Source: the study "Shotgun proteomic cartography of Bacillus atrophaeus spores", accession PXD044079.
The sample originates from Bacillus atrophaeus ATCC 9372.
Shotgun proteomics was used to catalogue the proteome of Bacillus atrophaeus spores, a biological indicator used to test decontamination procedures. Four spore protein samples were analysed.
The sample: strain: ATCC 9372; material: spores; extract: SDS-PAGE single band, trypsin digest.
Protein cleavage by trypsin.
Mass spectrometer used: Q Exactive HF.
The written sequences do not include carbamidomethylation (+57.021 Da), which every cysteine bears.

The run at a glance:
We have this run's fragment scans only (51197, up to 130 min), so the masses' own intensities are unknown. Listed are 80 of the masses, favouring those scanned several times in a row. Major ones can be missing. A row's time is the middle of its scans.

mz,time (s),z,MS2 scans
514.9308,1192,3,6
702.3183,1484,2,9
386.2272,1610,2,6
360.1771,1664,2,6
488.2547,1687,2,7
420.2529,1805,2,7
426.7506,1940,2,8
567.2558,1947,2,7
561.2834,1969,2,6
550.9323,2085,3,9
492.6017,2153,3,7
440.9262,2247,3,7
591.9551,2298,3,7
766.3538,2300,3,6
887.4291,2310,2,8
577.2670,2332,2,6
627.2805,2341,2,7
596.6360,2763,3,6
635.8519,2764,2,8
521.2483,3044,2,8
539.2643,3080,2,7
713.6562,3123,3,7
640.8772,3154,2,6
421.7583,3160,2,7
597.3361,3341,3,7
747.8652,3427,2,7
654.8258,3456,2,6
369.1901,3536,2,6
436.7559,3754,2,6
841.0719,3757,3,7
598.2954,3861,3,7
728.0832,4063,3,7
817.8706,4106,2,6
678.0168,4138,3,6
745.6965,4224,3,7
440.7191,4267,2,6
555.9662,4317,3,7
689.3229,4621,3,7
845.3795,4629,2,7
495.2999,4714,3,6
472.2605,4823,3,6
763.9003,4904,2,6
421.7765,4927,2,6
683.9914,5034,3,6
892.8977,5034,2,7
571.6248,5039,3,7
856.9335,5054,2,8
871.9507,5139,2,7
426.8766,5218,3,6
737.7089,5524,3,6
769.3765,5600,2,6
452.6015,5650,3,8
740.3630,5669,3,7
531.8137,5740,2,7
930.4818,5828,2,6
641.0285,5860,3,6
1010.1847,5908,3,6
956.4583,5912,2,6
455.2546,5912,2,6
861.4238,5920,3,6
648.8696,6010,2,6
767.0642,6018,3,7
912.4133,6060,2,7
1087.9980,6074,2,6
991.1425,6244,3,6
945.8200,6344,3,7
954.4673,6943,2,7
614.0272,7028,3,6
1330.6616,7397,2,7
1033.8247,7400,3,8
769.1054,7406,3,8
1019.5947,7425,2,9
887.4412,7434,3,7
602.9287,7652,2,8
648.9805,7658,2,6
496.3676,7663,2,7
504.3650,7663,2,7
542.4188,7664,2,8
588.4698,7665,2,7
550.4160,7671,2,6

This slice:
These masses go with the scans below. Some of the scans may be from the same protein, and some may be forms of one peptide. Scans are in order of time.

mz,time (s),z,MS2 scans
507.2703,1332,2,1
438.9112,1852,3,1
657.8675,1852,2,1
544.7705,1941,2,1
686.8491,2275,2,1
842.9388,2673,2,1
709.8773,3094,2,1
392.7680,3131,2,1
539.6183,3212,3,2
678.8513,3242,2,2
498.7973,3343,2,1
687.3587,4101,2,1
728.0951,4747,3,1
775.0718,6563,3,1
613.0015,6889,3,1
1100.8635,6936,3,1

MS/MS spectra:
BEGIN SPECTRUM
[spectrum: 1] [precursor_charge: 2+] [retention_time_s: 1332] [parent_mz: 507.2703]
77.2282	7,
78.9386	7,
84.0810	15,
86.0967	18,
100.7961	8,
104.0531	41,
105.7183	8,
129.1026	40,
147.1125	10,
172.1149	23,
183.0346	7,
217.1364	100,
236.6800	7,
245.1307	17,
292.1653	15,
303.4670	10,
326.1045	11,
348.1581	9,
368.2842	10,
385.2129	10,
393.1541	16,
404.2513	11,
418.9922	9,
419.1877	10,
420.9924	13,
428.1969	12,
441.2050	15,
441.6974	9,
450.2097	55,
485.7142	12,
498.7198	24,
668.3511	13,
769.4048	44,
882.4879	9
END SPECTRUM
Call: MLTTYKEK
Confidence: confident
Peak annotations: [(84.0810, "Imm-K-NH3"), (86.0967, "Imm-L/I"), (104.0531, "Imm-M"), (129.1026, "y1-H2O"), (147.1125, "y1"), (217.1364, "a2"), (245.1307, "b2"), (292.1653, "int(YK)"), (385.2129, "y6^2"), (404.2513, "y3"), (668.3511, "y5"), (769.4048, "y6"), (882.4879, "y7")]

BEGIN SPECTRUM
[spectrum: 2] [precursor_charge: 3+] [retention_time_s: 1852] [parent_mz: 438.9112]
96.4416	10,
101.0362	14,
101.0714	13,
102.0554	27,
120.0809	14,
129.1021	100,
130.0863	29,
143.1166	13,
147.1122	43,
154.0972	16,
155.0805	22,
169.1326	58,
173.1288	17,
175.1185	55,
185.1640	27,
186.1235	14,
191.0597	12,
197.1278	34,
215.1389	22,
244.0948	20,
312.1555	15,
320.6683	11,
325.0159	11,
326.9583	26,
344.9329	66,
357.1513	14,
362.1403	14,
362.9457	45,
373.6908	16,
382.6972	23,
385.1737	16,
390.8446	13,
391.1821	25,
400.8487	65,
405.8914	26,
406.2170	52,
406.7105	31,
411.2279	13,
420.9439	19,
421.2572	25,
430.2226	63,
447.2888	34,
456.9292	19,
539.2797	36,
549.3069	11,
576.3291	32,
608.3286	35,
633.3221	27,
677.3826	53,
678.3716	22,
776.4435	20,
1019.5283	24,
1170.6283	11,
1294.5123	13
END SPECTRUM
Call: VPVDQVTETAKK
Confidence: fairly confident
Peak annotations: [(101.0714, "Imm-Q"), (102.0554, "Imm-E"), (129.1021, "y1-H2O"), (130.0863, "y1-NH3"), (147.1122, "y1"), (169.1326, "a2"), (197.1278, "b2"), (312.1555, "int(PVD)"), (405.8914, "y11^3"), (411.2279, "b4"), (447.2888, "y4"), (539.2797, "b5"), (576.3291, "y5"), (608.3286, "y11^2"), (677.3826, "y6"), (776.4435, "y7"), (1019.5283, "y9")]

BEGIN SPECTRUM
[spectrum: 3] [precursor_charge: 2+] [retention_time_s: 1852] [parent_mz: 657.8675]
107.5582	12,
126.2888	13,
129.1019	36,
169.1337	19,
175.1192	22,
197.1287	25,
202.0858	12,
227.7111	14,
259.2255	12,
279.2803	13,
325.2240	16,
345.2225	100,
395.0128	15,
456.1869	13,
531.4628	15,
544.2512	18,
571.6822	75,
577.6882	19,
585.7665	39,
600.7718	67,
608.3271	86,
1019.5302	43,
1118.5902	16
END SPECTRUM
The same neutral mass as scan 2, in a different charge state and at about the same time. Recurring here: that scan's b2, y9 and y11^2.
Call: VPVDQVTETAKK
Confidence: fairly confident
Peak annotations: [(129.1019, "y1-H2O"), (169.1337, "a2"), (197.1287, "b2"), (608.3271, "y11^2"), (1019.5302, "y9"), (1118.5902, "y10")]

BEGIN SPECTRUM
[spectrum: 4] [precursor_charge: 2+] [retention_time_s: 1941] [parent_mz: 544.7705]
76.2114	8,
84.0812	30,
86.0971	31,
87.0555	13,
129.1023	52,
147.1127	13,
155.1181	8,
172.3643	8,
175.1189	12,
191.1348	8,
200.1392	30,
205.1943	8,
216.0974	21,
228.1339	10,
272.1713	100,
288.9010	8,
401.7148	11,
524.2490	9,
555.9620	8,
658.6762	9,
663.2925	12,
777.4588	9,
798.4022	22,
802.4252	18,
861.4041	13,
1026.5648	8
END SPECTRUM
Call: NLIRGEDTNG
Confidence: tentative
Peak annotations: [(86.0971, "Imm-L/I"), (87.0555, "a1"), (200.1392, "a2"), (228.1339, "b2"), (798.4022, "b7"), (861.4041, "y8")]

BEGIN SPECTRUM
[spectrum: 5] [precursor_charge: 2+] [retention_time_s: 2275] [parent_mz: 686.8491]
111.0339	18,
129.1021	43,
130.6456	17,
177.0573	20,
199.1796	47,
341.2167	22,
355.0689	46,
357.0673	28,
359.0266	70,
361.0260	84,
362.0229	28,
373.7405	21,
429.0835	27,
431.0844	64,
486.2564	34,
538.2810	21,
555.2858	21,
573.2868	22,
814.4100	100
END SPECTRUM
Call: ILNAM[Oxidation]PDNQNVK
Confidence: tentative
Peak annotations: [(129.1021, "y1-H2O"), (199.1796, "a2"), (341.2167, "b3"), (814.4100, "y7")]

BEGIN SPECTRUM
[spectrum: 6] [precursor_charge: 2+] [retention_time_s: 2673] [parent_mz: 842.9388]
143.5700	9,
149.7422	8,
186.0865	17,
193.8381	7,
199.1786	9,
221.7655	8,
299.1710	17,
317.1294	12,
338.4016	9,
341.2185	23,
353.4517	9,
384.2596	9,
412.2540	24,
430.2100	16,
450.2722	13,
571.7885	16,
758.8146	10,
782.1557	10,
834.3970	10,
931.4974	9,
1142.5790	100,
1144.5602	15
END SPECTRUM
Call: ILNAMPDNQNVKAEK
Confidence: tentative
Peak annotations: [(186.0865, "int(NA)"), (199.1786, "a2"), (299.1710, "int(LNA)"), (317.1294, "int(NAM)"), (341.2185, "b3"), (384.2596, "a4"), (412.2540, "b4"), (430.2100, "int(LNAM)"), (571.7885, "y10^2"), (1142.5790, "y10")]

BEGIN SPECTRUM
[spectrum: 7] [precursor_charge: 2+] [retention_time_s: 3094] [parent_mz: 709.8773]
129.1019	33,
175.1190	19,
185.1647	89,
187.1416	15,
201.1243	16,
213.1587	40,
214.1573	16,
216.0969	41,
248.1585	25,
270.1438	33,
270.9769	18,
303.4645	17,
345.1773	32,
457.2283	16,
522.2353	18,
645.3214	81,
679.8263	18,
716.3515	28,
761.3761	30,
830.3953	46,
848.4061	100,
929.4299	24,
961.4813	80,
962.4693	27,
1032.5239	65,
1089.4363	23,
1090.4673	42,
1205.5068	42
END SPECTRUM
Call: ISSVAISGNENVTK
Confidence: fairly confident
Peak annotations: [(129.1019, "y1-H2O"), (201.1243, "b2"), (248.1585, "y2"), (270.1438, "b3-H2O"), (345.1773, "int(SSVA)"), (761.3761, "y7"), (830.3953, "y8-H2O"), (848.4061, "y8"), (961.4813, "y9"), (1032.5239, "y10")]

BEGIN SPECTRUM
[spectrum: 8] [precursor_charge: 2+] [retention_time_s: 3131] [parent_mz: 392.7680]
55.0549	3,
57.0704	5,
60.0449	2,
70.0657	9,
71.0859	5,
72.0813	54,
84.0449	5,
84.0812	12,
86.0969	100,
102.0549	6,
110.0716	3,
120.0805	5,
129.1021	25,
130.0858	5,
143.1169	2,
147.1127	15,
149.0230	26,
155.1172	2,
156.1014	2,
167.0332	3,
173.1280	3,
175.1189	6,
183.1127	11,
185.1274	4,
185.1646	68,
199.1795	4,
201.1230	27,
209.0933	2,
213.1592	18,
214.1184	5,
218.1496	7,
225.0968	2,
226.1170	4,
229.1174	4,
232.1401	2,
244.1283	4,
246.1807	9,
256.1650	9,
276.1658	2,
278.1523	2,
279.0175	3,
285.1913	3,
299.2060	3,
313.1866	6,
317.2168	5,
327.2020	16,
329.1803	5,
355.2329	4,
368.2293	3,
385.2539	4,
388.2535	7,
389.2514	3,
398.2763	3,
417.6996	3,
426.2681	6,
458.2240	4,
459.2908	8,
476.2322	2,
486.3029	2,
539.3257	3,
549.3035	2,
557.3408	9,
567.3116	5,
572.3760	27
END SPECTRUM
Call: VILAAAVK
Confidence: confident
Peak annotations: [(72.0813, "Imm-V"), (84.0812, "Imm-K-NH3"), (86.0969, "Imm-L/I"), (129.1021, "y1-H2O"), (130.0858, "y1-NH3"), (147.1127, "y1"), (185.1274, "int(LA)"), (185.1646, "a2"), (213.1592, "b2"), (214.1184, "int(AAA)"), (246.1807, "y2"), (256.1650, "int(LAA)"), (299.2060, "y3-H2O"), (313.1866, "int(AAAV)"), (317.2168, "y3"), (327.2020, "int(LAAA)"), (388.2535, "y4"), (459.2908, "y5"), (572.3760, "y6")]

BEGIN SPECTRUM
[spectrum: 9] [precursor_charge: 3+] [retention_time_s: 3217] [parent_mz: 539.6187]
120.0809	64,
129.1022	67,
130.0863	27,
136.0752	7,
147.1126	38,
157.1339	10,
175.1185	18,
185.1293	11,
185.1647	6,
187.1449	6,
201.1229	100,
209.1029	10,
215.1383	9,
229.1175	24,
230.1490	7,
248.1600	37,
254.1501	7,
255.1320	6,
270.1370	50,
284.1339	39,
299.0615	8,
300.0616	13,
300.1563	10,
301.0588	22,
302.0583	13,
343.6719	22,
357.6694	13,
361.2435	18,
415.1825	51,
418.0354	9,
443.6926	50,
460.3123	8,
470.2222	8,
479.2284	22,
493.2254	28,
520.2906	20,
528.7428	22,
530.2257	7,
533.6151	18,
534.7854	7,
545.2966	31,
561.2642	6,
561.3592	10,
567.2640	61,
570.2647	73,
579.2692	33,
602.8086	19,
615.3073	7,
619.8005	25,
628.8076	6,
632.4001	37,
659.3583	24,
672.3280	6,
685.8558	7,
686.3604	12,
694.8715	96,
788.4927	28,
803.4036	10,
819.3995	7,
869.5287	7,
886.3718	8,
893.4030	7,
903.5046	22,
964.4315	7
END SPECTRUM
Call: SREGHFDGVATVLTK
Confidence: confident
Peak annotations: [(120.0809, "Imm-F"), (129.1022, "y1-H2O"), (130.0863, "y1-NH3"), (147.1126, "y1"), (187.1449, "int(LT-CO)"), (201.1229, "int(TV)"), (215.1383, "int(LT)"), (230.1490, "y2-H2O"), (248.1600, "y2"), (284.1339, "b5^2"), (357.6694, "b6^2"), (361.2435, "y3"), (415.1825, "b7^2"), (443.6926, "b8^2"), (460.3123, "y4"), (493.2254, "b9^2"), (528.7428, "b10^2"), (533.6151, "p-H2O^3"), (561.3592, "y5"), (567.2640, "b5"), (570.2647, "b11-H2O^2"), (579.2692, "b11^2"), (619.8005, "b12-H2O^2"), (628.8076, "b12^2"), (632.4001, "y6"), (788.4927, "y8"), (886.3718, "b8"), (903.5046, "y9")]

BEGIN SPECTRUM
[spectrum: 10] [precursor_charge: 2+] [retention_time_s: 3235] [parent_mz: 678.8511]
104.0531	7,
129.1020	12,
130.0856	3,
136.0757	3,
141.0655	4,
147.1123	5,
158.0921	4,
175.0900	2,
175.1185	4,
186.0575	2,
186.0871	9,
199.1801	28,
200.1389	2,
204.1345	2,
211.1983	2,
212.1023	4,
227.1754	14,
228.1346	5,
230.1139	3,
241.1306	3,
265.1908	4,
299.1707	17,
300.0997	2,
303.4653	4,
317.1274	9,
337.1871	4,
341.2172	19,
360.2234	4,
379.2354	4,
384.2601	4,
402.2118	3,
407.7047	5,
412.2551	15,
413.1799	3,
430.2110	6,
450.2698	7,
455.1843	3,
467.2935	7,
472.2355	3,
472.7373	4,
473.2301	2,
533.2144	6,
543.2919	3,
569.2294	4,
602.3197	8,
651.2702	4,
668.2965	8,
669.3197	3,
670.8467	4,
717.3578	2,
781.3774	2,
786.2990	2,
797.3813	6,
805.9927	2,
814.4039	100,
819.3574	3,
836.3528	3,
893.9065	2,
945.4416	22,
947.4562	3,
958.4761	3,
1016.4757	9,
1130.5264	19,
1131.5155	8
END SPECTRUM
Call: ILNAMPDNQNVK
Confidence: confident
Peak annotations: [(104.0531, "Imm-M"), (129.1020, "y1-H2O"), (130.0856, "y1-NH3"), (147.1123, "y1"), (158.0921, "int(NA-CO)"), (186.0871, "int(NA)"), (199.1801, "a2"), (200.1389, "int(LN-CO)"), (227.1754, "b2"), (228.1346, "int(LN)"), (299.1707, "int(LNA)"), (317.1274, "int(NAM)"), (341.2172, "b3"), (360.2234, "y3"), (384.2601, "a4"), (407.7047, "y7^2"), (412.2551, "b4"), (430.2110, "int(LNAM)"), (455.1843, "int(PDNQ)"), (473.2301, "y8^2"), (543.2919, "b5"), (569.2294, "int(PDNQN)"), (602.3197, "y5"), (668.2965, "int(PDNQNV)"), (717.3578, "y6"), (797.3813, "y7-NH3"), (814.4039, "y7"), (945.4416, "y8"), (1016.4757, "y9"), (1130.5264, "y10")]

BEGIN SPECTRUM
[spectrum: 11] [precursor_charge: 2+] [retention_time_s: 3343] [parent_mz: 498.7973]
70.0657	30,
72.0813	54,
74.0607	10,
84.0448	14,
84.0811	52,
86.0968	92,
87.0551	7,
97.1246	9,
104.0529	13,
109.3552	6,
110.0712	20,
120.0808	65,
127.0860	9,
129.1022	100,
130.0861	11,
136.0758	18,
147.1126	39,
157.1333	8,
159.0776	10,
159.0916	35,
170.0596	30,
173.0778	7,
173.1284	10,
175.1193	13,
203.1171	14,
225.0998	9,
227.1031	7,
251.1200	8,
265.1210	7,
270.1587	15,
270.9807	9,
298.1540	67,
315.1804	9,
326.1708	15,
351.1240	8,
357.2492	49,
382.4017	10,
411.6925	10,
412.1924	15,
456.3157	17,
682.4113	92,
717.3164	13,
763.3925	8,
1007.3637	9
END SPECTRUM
Call: WKPEVPIK
Confidence: confident
Peak annotations: [(70.0657, "Imm-P"), (72.0813, "Imm-V"), (84.0448, "Imm-E-H2O"), (84.0811, "Imm-K-NH3"), (86.0968, "Imm-L/I"), (129.1022, "y1-H2O"), (130.0861, "y1-NH3"), (147.1126, "y1"), (159.0916, "Imm-W"), (227.1031, "int(PE)"), (298.1540, "b2-NH3"), (315.1804, "b2"), (326.1708, "int(PEV)"), (357.2492, "y3"), (456.3157, "y4"), (682.4113, "y6")]

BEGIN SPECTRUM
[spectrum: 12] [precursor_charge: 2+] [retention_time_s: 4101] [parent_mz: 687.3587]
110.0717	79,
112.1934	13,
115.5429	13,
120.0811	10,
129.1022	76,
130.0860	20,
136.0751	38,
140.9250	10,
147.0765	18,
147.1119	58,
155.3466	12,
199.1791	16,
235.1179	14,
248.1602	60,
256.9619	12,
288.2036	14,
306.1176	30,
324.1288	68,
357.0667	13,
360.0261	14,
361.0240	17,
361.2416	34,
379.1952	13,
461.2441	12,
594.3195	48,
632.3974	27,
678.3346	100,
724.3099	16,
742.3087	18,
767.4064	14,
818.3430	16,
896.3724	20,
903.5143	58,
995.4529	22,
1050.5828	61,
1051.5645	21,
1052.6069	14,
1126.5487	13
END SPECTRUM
Compared with scan 9, this peptide measures about 243.13 Da lighter. Shared peaks include scan 9's y1, y2, y3, y6 and y9. Moved by the same mass: scan 9's b5 to 324.1288 (b3 here).
Call: EGHFDGVATVLTK
Confidence: confident
Peak annotations: [(110.0717, "Imm-H"), (120.0811, "Imm-F"), (129.1022, "y1-H2O"), (130.0860, "y1-NH3"), (147.1119, "y1"), (248.1602, "y2"), (306.1176, "b3-H2O"), (324.1288, "b3"), (361.2416, "y3"), (594.3195, "y11^2"), (632.3974, "y6"), (724.3099, "b7-H2O"), (742.3087, "b7"), (896.3724, "b9-H2O"), (903.5143, "y9"), (995.4529, "b10-H2O"), (1050.5828, "y10"), (1126.5487, "b11")]

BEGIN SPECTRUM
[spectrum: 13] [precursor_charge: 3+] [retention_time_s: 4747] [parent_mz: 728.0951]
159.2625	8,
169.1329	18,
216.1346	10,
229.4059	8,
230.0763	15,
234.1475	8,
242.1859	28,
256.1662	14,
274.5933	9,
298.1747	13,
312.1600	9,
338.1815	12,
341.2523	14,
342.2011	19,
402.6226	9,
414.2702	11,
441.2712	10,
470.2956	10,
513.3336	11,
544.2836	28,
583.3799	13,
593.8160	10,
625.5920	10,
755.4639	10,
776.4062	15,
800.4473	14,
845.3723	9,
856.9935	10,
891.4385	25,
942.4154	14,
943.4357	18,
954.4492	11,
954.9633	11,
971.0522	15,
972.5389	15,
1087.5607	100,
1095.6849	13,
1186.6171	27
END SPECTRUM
Call: LKVEIVVSKVPVDQVTETAK
Confidence: fairly confident
Peak annotations: [(216.1346, "int(SK)"), (242.1859, "b2"), (341.2523, "b3"), (342.2011, "int(VEI)"), (414.2702, "int(VVSK)"), (441.2712, "int(VEIV)"), (470.2956, "b4"), (544.2836, "y10^2"), (583.3799, "b5"), (593.8160, "y11^2"), (776.4062, "y7"), (800.4473, "y15^2"), (856.9935, "y16^2"), (891.4385, "y8"), (971.0522, "y18^2"), (1087.5607, "y10"), (1186.6171, "y11")]

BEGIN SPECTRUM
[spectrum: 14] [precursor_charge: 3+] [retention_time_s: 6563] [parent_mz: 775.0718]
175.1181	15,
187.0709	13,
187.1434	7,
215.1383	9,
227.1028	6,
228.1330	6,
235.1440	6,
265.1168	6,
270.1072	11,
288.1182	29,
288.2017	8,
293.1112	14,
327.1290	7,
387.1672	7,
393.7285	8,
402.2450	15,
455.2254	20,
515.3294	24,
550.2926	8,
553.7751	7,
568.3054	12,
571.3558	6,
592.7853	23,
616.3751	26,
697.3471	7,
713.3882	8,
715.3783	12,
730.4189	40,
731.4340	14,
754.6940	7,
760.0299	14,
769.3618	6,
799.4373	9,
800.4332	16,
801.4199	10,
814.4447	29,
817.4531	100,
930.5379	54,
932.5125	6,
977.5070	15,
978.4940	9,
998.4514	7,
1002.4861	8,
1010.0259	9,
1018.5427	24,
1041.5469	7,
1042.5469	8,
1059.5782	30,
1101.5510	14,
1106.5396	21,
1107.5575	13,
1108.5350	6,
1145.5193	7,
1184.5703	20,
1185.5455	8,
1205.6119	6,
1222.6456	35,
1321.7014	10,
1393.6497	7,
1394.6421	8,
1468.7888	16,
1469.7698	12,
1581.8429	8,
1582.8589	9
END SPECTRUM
Call: TGEPGDGKIFVYEISNTINIR
Confidence: confident
Peak annotations: [(175.1181, "y1"), (187.0709, "int(GE)"), (187.1434, "int(TI-CO)"), (215.1383, "int(TI)"), (227.1028, "int(EP)"), (228.1330, "int(IN)"), (265.1168, "int(YE-CO)"), (270.1072, "b3-H2O"), (288.1182, "b3"), (288.2017, "y2"), (293.1112, "int(YE)"), (327.1290, "int(PGDG)"), (402.2450, "y3"), (455.2254, "int(PGDGK)"), (515.3294, "y4"), (568.3054, "int(PGDGKI)"), (616.3751, "y5"), (713.3882, "y6-NH3"), (730.4189, "y6"), (799.4373, "y7-H2O"), (800.4332, "y7-NH3"), (817.4531, "y7"), (930.5379, "y8"), (932.5125, "y16-H2O^2"), (1002.4861, "b10"), (1010.0259, "y18-NH3^2"), (1018.5427, "y18^2"), (1042.5469, "y9-NH3"), (1059.5782, "y9"), (1101.5510, "b11"), (1205.6119, "y10-NH3"), (1222.6456, "y10"), (1321.7014, "y11"), (1393.6497, "b13"), (1394.6421, "b13 isotope"), (1468.7888, "y12"), (1581.8429, "y13"), (1582.8589, "y13 isotope")]

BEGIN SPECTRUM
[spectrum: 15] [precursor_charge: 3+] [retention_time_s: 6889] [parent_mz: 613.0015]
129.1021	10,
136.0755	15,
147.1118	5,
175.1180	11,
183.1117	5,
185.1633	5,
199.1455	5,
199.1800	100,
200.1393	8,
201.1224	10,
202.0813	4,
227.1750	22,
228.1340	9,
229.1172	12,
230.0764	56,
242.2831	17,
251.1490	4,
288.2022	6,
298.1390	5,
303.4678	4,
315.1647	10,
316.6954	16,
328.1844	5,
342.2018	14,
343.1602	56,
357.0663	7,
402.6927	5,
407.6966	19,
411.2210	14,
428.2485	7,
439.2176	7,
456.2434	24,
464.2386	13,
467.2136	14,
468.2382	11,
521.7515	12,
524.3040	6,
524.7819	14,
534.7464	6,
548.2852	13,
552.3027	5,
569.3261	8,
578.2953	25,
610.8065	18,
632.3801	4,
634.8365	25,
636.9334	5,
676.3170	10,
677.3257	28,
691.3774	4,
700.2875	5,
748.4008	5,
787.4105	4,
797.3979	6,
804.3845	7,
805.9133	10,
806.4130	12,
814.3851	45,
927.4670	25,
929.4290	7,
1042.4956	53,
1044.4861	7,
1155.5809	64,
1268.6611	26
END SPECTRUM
Call: LIDNIIIDIHEMERI
Confidence: confident
Peak annotations: [(199.1800, "a2"), (200.1393, "int(NI-CO)"), (201.1224, "int(ID-CO)"), (202.0813, "int(DN-CO)"), (227.1750, "b2"), (228.1340, "int(NI)"), (229.1172, "int(ID)"), (230.0764, "int(DN)"), (251.1490, "int(IH)"), (288.2022, "y2"), (342.2018, "b3"), (343.1602, "int(IDN)"), (407.6966, "y6^2"), (428.2485, "a4"), (439.2176, "b4-NH3"), (456.2434, "b4"), (464.2386, "y7^2"), (521.7515, "y8^2"), (548.2852, "y4"), (552.3027, "b5-NH3"), (569.3261, "b5"), (578.2953, "y9^2"), (634.8365, "y10^2"), (677.3257, "y5"), (691.3774, "y11^2"), (748.4008, "y12^2"), (797.3979, "y13-NH3^2"), (805.9133, "y13^2"), (806.4130, "y13^2 isotope"), (814.3851, "y6"), (927.4670, "y7"), (1042.4956, "y8"), (1155.5809, "y9"), (1268.6611, "y10")]

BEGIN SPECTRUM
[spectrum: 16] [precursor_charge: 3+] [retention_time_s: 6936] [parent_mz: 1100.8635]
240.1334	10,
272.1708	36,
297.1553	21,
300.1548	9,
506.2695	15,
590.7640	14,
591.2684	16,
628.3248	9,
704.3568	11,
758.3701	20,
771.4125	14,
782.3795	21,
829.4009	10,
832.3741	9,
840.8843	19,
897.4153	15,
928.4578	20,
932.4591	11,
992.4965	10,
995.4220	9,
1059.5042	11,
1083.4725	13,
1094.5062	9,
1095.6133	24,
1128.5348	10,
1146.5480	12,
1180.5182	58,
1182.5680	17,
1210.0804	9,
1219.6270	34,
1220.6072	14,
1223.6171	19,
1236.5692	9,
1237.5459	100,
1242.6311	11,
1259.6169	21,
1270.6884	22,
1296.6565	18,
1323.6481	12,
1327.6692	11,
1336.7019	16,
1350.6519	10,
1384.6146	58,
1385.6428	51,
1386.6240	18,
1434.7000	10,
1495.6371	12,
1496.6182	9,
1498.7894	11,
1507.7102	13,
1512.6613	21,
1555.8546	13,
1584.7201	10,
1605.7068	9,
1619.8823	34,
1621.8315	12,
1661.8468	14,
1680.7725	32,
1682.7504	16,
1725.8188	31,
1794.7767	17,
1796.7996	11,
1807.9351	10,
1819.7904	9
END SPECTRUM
Call: ASKENDIAVMSIFVNPAQFGPGEDFEAYPR selected as M+1
Confidence: fairly confident
Peak annotations: [(272.1708, "y2"), (297.1553, "int(PAQ)"), (300.1548, "int(DIA)"), (506.2695, "y4"), (590.7640, "y10^2"), (591.2684, "y10^2 isotope"), (758.3701, "b7"), (782.3795, "y6"), (829.4009, "b8"), (832.3741, "y15-NH3^2"), (840.8843, "y15^2"), (897.4153, "y7"), (928.4578, "b9"), (1059.5042, "b10"), (1083.4725, "y9"), (1094.5062, "p-H2O^3"), (1128.5348, "b11-H2O"), (1146.5480, "b11"), (1180.5182, "y10"), (1237.5459, "y11"), (1259.6169, "b12"), (1384.6146, "y12"), (1385.6428, "y25^2"), (1495.6371, "y13-NH3"), (1512.6613, "y13"), (1680.7725, "y15"), (1794.7767, "y16")]

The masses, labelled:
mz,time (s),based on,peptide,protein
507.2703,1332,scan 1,MLTTYKEK,htpG
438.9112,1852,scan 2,VPVDQVTETAKK,Nitrogen-regulated PII-like regulator protein (A0ABM5M1R3)
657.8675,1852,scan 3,VPVDQVTETAKK,Nitrogen-regulated PII-like regulator protein (A0ABM5M1R3)
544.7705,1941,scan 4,NLIRGEDTNG (uncertain),"mgsA, if the peptide is right"
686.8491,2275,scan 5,ILNAM[Oxidation]PDNQNVK (uncertain),"htpG, if the peptide is right"
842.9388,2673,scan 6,ILNAMPDNQNVKAEK (uncertain),"htpG, if the peptide is right"
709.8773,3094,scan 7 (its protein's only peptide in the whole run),ISSVAISGNENVTK,divIB (rests on one peptide)
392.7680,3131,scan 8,VILAAAVK,panC
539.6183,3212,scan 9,SREGHFDGVATVLTK,panC
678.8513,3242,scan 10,ILNAMPDNQNVK,htpG
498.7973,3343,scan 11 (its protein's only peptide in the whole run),WKPEVPIK,Transporter involved in K+ efflux (A0ABN3Z7I8) (rests on one peptide)
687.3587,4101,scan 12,EGHFDGVATVLTK,panC
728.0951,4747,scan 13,LKVEIVVSKVPVDQVTETAK,Nitrogen-regulated PII-like regulator protein (A0ABM5M1R3)
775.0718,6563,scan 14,TGEPGDGKIFVYEISNTINIR,Nitrogen-regulated PII-like regulator protein (A0ABM5M1R3)
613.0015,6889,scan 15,LIDNIIIDIHEMERI,panC
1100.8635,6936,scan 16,ASKENDIAVMSIFVNPAQFGPGEDFEAYPR selected as M+1,panC

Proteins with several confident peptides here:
- Scans 1 and 10: 2 peptides of Chaperone protein HtpG (htpG, A0ABN3ZK14). These scans cover residues 474-481 and 553-564 of its 626 residues. Scans 5 and 6 may belong here too.
- Scans 2, 3, 13 and 14: 3 peptides of Nitrogen-regulated PII-like regulator protein (BATR1942_16175, A0ABM5M1R3). These scans cover residues 63-83 and 87-107 of its 116 residues.
- Scans 8, 9, 12, 15 and 16: 5 peptides of Pantothenate synthetase (panC, A0ABM5LXR5). These scans cover residues 44-73, 120-134, 259-266 and 272-286 of its 286 residues.